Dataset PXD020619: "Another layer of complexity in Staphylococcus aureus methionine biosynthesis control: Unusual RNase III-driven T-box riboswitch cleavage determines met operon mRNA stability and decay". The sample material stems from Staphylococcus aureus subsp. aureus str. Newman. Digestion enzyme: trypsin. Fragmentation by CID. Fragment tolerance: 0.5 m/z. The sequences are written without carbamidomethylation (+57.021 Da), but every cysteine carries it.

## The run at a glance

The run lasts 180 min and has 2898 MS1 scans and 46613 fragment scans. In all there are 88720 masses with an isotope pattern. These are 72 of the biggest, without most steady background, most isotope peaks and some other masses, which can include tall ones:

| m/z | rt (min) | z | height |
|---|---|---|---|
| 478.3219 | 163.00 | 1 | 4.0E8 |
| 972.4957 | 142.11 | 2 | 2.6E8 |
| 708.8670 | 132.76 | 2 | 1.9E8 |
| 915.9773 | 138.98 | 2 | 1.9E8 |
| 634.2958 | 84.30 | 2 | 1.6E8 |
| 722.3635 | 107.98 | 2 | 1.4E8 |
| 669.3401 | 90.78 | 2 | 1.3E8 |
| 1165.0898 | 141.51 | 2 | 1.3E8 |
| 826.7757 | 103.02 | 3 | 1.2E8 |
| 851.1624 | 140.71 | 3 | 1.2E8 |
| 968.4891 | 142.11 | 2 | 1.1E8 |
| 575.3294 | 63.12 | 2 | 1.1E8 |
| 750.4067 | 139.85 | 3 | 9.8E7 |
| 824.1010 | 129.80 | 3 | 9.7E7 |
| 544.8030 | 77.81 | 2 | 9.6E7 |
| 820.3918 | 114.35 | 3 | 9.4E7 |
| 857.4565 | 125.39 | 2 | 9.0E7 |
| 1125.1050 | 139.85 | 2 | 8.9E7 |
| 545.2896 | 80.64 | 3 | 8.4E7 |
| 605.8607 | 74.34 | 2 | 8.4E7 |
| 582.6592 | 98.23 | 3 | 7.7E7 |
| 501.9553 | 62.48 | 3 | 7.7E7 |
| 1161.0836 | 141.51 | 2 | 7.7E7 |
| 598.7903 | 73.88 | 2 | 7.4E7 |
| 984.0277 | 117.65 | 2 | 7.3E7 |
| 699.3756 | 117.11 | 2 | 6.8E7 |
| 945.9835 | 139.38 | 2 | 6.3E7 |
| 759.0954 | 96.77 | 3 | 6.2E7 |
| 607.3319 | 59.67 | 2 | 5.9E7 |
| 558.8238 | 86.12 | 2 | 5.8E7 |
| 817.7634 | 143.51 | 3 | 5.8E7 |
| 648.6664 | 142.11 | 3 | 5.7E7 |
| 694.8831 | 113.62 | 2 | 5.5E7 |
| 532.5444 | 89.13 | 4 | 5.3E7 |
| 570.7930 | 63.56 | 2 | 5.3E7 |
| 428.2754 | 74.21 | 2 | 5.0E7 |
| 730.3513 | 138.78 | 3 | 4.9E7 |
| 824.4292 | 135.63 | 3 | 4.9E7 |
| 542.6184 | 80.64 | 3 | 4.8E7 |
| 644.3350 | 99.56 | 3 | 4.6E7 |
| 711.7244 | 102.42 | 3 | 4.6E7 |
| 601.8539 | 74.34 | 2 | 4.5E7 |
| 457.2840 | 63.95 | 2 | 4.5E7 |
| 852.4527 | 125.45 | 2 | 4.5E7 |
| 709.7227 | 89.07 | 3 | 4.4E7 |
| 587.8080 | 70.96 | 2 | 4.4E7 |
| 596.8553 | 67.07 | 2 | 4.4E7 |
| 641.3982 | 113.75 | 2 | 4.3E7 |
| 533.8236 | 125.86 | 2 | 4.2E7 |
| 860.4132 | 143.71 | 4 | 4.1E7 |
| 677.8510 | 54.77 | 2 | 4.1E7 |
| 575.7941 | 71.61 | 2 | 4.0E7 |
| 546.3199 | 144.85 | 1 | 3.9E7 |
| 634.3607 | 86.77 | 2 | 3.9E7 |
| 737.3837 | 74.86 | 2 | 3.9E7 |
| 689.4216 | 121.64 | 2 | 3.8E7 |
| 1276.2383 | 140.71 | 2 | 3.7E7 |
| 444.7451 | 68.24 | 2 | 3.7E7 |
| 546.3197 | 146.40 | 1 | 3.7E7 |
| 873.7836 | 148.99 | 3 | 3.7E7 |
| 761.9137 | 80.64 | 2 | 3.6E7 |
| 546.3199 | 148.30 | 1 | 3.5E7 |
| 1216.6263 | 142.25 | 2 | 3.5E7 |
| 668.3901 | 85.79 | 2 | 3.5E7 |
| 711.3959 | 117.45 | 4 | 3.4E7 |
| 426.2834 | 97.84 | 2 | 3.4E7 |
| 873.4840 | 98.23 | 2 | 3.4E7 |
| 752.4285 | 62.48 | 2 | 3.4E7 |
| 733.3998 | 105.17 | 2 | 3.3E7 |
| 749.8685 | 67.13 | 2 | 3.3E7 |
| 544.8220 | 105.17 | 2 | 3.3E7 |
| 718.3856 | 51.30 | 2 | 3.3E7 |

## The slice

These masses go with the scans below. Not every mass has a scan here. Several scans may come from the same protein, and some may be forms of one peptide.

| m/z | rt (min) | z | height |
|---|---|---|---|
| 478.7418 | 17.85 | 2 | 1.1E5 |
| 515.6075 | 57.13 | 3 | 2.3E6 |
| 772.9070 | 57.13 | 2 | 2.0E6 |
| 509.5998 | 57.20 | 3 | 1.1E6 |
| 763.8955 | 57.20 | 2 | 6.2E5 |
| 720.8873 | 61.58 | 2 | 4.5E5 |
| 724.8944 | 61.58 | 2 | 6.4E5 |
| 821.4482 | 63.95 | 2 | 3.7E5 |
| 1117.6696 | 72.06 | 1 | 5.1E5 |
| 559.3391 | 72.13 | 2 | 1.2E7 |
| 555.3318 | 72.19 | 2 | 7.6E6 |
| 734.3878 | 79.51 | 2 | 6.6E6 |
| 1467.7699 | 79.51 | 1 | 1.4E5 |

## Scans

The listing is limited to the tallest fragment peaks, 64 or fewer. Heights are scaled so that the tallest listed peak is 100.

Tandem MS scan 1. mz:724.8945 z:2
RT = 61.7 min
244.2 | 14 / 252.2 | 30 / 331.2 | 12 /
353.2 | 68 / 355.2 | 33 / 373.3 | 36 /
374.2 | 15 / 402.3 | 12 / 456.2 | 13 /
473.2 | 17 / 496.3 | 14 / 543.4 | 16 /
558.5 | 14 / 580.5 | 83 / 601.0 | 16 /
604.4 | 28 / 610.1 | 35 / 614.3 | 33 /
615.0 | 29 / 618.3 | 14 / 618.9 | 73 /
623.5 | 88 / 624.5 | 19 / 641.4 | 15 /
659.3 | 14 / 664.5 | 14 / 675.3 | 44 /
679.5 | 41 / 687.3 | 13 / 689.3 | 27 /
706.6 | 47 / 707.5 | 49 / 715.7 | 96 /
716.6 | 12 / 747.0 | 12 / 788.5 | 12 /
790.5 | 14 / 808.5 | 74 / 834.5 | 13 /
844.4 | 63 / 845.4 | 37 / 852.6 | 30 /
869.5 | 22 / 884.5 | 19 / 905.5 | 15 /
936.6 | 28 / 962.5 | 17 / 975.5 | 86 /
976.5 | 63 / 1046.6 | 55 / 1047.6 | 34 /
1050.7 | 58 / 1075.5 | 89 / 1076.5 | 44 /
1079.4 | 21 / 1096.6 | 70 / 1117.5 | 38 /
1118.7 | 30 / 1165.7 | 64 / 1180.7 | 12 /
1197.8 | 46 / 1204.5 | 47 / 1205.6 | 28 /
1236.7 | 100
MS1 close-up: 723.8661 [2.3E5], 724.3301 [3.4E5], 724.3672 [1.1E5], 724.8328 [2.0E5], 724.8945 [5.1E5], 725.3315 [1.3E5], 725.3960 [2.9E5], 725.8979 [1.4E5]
Matches: {"VLADNQEVNLTPK[Label:13C(6)15N(2)]": "high"}
Fragment assignments: y2 at 252.2, y3 at 353.2, b5-NH3 at 496.3, y5 at 580.5, y11^2 at 618.9, b6 at 641.4, y6 at 679.5, p-H2O^2 at 715.7, y7-H2O at 790.5, y7 at 808.5, b8 at 869.5, y8 at 936.6, y9 at 1050.7, b10 at 1096.6, y10 at 1165.7, b11-NH3 at 1180.7, b11 at 1197.8, y11 at 1236.7

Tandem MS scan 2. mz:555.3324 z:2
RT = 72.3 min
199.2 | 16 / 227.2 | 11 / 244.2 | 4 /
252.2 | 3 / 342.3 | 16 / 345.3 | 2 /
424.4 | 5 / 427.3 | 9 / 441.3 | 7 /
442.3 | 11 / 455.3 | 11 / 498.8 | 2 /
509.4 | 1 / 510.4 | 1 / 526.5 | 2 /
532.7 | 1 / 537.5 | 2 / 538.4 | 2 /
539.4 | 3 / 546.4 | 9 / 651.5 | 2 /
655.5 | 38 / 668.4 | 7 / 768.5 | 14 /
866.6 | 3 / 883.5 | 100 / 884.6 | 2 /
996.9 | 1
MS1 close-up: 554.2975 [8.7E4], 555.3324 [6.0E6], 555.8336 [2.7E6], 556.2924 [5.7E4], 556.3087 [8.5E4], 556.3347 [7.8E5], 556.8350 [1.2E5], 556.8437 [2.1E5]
Matches: {"LIDIVNPTPK": "high"}
Fragment assignments: a2 at 199.2, b2 or y2-NH3 at 227.2, y2 at 244.2, b3 at 342.3, y3 at 345.3, y4-H2O at 424.4, a4 at 427.3, y4 at 442.3, b4 at 455.3, a5 at 526.5, b5-NH3 at 537.5, y5-NH3 at 539.4, p-H2O^2 at 546.4, b6-NH3 at 651.5, y6 at 655.5, b6 at 668.4, y7 at 768.5, b8 at 866.6, y8 at 883.5, y8 M+1 at 884.6

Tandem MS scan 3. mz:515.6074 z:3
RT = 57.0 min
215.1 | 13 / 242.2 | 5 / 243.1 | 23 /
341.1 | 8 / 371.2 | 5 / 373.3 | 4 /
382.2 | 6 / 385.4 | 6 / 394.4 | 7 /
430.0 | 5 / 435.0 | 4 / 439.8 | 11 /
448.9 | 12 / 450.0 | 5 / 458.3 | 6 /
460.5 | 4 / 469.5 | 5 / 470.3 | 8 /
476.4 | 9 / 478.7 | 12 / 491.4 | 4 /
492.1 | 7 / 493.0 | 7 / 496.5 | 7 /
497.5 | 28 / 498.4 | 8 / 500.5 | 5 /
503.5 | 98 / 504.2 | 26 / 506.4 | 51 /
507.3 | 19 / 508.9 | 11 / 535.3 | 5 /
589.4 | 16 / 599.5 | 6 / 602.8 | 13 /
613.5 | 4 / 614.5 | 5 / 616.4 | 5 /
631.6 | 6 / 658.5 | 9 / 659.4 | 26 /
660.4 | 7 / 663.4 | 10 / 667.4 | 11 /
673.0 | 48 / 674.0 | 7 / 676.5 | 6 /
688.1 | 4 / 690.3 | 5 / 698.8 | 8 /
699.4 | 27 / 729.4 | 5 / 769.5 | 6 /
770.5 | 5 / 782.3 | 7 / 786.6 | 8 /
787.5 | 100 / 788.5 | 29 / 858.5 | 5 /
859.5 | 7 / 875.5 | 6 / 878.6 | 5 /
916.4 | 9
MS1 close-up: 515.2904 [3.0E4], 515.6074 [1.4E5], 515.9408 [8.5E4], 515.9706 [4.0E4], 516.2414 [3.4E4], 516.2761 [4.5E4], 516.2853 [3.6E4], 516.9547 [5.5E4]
Matches: {"IR[Label:13C(6)15N(4)]PVISSDYYGK[Label:13C(6)15N(2)]E": "high"}
Fragment assignments: y3 at 341.1, b7^2 at 382.2, b8^2 at 439.8, b4-H2O at 458.3, b4 at 476.4, y8^2 at 478.7, y4 at 504.2, y9^2 at 535.3, b5 at 589.4, b10^2 at 602.8, y5 at 667.4, b6 at 676.5, b12^2 at 699.4, y6 at 782.3, b8 at 878.6

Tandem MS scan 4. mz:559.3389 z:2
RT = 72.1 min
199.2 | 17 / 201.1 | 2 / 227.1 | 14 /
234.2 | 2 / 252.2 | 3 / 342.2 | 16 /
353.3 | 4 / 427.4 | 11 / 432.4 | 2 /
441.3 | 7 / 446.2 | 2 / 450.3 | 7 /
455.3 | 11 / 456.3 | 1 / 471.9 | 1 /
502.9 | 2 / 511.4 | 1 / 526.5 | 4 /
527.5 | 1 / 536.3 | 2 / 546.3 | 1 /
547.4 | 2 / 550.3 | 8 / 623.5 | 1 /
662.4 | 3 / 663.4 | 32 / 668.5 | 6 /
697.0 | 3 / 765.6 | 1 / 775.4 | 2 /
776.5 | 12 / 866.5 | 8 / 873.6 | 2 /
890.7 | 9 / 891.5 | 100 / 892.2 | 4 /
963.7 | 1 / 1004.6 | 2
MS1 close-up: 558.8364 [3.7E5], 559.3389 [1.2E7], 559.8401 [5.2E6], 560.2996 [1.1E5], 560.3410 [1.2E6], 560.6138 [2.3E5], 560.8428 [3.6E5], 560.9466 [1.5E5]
Relative to scan 2, the neutral mass is about 8.01 Da heavier. The peaks in common include scan 2's b3, b4, b6 and b8. Moved by the same mass: scan 2's y2 to 252.2, y3 to 353.3, y4 to 450.3, y6 to 663.4, y7 to 776.5.
Matches: {"LIDIVNPTPK[Label:13C(6)15N(2)]": "high"}
Fragment assignments: a2 at 199.2, b2 at 227.1, y2-H2O at 234.2, y2 at 252.2, b3 at 342.2, y3 at 353.3, a4 at 427.4, y4-H2O at 432.4, y8^2 at 446.2, y4 at 450.3, b4 at 455.3, b4 M+1 at 456.3, y9^2 at 502.9, b5-H2O at 536.3, y5-NH3 at 547.4, p-H2O^2 at 550.3, y6 at 663.4, b6 at 668.5, y7 at 776.5, b8 at 866.5, y8-H2O at 873.6, y8 at 891.5, y9 at 1004.6

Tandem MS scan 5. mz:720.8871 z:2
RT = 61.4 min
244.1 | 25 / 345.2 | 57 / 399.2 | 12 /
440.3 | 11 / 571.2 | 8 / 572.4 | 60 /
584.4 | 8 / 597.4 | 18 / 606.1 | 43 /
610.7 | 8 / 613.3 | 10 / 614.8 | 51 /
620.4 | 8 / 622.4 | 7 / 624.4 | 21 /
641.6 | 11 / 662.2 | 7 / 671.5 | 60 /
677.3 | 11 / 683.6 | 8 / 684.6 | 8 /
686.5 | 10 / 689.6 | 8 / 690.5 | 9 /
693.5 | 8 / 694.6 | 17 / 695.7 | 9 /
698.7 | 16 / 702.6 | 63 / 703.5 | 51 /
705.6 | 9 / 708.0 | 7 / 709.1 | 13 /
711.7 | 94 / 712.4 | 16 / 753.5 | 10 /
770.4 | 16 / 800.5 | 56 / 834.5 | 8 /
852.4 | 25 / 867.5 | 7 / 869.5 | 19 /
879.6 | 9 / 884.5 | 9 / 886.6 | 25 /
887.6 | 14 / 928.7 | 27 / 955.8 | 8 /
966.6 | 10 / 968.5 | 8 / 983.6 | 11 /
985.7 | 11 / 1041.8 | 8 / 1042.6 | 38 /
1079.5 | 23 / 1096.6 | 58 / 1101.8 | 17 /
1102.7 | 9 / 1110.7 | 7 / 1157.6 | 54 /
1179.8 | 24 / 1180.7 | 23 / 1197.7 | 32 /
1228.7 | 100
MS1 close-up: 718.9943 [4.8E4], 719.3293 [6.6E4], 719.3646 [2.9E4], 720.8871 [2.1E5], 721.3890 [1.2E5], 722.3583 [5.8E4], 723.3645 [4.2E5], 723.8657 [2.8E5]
Against scan 1, the neutral mass is about 8.01 Da lighter. The peaks in common include scan 1's b8, b10 and b11. Shifted by that mass: that scan's y2 to 244.1, y3 to 345.2, y5 to 572.4, y6 to 671.5, y7 to 800.5.
Matches: {"VLADNQEVNLTPK": "high"}
Fragment assignments: y2 at 244.1, y3 at 345.2, b4 at 399.2, y4-H2O at 440.3, y5 at 572.4, y11^2 at 614.8, b6-NH3 at 624.4, y6 at 671.5, p-H2O^2 at 711.7, b7-NH3 at 753.5, b7 at 770.4, y7 at 800.5, b8-NH3 at 852.4, b8 at 869.5, y8 at 928.7, b9-NH3 at 966.6, b9 at 983.6, y9 at 1042.6, b10-NH3 at 1079.5, b10 at 1096.6, y10 at 1157.6, b11 at 1197.7, y11 at 1228.7

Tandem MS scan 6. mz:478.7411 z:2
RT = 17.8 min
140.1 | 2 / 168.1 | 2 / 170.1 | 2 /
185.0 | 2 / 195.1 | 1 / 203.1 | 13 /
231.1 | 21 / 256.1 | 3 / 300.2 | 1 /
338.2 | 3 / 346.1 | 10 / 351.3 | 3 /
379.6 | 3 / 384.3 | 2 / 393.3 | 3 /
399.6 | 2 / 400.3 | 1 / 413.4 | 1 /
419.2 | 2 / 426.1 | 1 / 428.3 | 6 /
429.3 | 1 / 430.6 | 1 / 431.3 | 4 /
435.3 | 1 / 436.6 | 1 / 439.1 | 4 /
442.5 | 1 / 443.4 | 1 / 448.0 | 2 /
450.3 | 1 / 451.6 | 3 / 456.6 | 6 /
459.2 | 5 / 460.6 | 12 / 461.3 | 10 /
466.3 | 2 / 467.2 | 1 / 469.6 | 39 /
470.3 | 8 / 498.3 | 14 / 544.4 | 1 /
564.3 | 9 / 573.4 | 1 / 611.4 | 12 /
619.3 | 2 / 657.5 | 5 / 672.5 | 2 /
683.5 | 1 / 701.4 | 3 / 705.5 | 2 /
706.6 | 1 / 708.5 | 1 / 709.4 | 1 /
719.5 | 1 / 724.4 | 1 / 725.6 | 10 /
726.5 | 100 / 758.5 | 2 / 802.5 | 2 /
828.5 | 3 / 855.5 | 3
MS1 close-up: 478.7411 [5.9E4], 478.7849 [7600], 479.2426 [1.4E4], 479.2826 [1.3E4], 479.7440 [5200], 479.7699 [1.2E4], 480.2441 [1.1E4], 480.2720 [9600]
Matches: {"TEDINQTK[Label:13C(6)15N(2)]": "high"}
Fragment assignments: a2 at 203.1, b2 at 231.1, y2 at 256.1, b3 at 346.1, y7^2 at 428.3, a4 at 431.3, b4 at 459.2, p-H2O^2 at 469.6, y4 at 498.3, y5 at 611.4, b6 at 701.4, y6 at 726.5, y7 at 855.5

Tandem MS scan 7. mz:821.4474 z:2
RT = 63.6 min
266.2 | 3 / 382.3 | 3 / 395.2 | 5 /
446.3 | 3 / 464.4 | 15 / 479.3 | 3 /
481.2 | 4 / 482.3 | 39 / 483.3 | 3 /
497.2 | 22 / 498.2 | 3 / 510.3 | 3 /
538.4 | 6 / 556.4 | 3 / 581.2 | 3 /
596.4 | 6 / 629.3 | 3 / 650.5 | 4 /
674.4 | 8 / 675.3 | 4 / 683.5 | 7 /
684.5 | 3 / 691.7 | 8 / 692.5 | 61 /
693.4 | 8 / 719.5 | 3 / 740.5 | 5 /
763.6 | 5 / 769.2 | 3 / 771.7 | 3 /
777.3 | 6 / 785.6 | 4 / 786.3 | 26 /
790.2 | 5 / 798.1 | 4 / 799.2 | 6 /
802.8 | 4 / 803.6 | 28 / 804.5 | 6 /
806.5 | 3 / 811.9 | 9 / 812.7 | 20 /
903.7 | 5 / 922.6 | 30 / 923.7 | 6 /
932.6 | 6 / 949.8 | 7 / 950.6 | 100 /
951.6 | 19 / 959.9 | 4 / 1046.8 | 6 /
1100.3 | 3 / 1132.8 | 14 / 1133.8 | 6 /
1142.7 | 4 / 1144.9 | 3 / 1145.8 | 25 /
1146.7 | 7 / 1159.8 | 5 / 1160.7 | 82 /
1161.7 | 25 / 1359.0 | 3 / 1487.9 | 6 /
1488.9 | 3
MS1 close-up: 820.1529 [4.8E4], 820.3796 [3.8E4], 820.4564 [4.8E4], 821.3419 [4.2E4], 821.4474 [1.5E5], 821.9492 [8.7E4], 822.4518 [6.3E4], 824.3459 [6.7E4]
Matches: {"R[Label:13C(6)15N(4)]SGADVSGPIPLPTEK[Label:13C(6)15N(2)]": "high"}
Fragment assignments: y2-H2O at 266.2, b4 at 382.3, y4-H2O at 464.4, b5-H2O at 479.3, y4 at 482.3, y4 M+1 at 483.3, b5 at 497.2, b5 M+1 at 498.2, b6 at 596.4, y6-H2O at 674.4, y6-H2O M+1 at 675.3, b7 at 683.5, b7 M+1 at 684.5, y6 at 692.5, y6 M+1 at 693.4, b8 at 740.5, p-H2O^2 at 812.7, a10 at 922.6, b10-H2O at 932.6, b10 at 950.6, b10 M+1 at 951.6, y10 at 1046.8, a12 at 1132.8, b12-H2O at 1142.7, y11 at 1145.8, y11 M+1 at 1146.7, b12 at 1160.7, b12 M+1 at 1161.7, b14 at 1359.0, b15 at 1487.9, b15 M+1 at 1488.9

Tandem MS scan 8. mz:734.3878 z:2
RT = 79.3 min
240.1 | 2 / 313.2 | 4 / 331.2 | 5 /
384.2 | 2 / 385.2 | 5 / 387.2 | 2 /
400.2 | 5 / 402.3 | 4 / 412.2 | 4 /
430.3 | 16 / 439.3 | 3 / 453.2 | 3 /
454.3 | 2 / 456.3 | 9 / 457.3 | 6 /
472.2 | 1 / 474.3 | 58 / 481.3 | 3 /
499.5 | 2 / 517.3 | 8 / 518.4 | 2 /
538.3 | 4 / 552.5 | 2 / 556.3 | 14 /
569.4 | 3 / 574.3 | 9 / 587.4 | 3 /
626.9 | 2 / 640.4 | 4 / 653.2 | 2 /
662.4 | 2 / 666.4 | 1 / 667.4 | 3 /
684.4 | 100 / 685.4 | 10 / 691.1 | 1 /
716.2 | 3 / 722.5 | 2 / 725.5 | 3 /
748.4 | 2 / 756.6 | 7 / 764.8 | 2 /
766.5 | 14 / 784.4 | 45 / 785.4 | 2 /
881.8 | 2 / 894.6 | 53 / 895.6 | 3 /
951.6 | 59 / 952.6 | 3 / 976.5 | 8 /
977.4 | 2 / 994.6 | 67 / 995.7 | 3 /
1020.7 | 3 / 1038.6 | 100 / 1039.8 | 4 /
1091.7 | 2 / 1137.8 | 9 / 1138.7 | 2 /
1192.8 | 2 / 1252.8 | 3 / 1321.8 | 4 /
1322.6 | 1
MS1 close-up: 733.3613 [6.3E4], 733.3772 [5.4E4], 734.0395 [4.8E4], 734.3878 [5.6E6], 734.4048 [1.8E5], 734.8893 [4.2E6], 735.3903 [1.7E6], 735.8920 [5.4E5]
Matches: {"SGADVSGPIPLPTEK": "high"}
Fragment assignments: b4-H2O at 313.2, b4 at 331.2, a5 at 402.3, b5-H2O at 412.2, b5 at 430.3, y4-H2O at 456.3, y4 at 474.3, b6 at 517.3, b6 M+1 at 518.4, b7-H2O at 556.3, b7 at 574.3, y5 at 587.4, y12^2 at 626.9, y6-H2O at 666.4, y6-NH3 at 667.4, y6 at 684.4, y6 M+1 at 685.4, p-H2O^2 at 725.5, b9-H2O at 766.5, b9 at 784.4, b9 M+1 at 785.4, y8 at 894.6, y8 M+1 at 895.6, y9 at 951.6, y9 M+1 at 952.6, b11-H2O at 976.5, b11-H2O M+1 at 977.4, b11 at 994.6, b11 M+1 at 995.7, y10-H2O at 1020.7, y10 at 1038.6, y10 M+1 at 1039.8, b12 at 1091.7, y11 at 1137.8, y11 M+1 at 1138.7, y12 at 1252.8, b14 at 1321.8

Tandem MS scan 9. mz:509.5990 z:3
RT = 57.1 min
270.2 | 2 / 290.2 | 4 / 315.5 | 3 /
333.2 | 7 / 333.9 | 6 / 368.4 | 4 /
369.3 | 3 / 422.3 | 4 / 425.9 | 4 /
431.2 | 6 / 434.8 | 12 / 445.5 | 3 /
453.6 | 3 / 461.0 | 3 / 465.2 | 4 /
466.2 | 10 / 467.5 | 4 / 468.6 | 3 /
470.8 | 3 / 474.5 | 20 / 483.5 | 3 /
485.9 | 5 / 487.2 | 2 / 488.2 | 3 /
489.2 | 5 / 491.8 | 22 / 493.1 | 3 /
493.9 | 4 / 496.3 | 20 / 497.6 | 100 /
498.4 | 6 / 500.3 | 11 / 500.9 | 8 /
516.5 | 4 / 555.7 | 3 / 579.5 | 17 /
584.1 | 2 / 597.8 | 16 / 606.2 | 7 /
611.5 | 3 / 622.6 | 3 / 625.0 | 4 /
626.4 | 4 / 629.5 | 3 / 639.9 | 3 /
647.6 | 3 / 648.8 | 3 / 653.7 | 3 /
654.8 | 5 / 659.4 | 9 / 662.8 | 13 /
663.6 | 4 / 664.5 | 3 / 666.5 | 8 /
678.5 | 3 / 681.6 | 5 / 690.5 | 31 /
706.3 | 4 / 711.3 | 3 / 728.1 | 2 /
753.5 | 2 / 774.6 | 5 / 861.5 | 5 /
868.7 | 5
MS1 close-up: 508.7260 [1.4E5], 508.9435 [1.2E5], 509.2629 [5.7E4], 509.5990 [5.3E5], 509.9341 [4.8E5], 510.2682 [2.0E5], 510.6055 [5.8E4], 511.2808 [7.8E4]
Matches: {"IRPVISSDYYGKE": "high"}
Fragment assignments: b2 at 270.2, y3 at 333.2, b8^2 at 434.8, y4 at 496.3, b5 at 579.5, b10^2 at 597.8, y5 at 659.4, b6 at 666.5, b12^2 at 690.5, b7 at 753.5, y7 at 861.5

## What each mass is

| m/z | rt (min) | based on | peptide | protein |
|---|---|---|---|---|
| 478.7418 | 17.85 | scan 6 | TEDINQTK[Label:13C(6)15N(2)] | Uncharacterized protein (A0A380EGC0) |
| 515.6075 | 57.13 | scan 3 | IR[Label:13C(6)15N(4)]PVISSDYYGK[Label:13C(6)15N(2)]E | rpoZ |
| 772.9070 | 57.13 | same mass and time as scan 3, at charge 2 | IR[Label:13C(6)15N(4)]PVISSDYYGK[Label:13C(6)15N(2)]E | rpoZ |
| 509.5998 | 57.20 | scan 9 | IRPVISSDYYGKE | rpoZ |
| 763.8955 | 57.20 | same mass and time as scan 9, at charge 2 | IRPVISSDYYGKE | rpoZ |
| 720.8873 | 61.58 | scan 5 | VLADNQEVNLTPK | srrA |
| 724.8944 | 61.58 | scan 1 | VLADNQEVNLTPK[Label:13C(6)15N(2)] | srrA |
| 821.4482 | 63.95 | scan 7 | R[Label:13C(6)15N(4)]SGADVSGPIPLPTEK[Label:13C(6)15N(2)] | rpsJ |
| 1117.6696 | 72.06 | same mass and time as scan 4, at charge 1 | LIDIVNPTPK[Label:13C(6)15N(2)] | rpsJ |
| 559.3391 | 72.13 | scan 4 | LIDIVNPTPK[Label:13C(6)15N(2)] | rpsJ |
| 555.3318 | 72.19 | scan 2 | LIDIVNPTPK | rpsJ |
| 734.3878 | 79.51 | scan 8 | SGADVSGPIPLPTEK | rpsJ |
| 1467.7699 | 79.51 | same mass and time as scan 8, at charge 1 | SGADVSGPIPLPTEK | rpsJ |

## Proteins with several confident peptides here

- Scans 2, 4, 7 and 8: 3 peptides of Small ribosomal subunit protein uS10 (rpsJ, A6QJ93). These scans cover residues 31-46 and 73-82 of its 102 residues.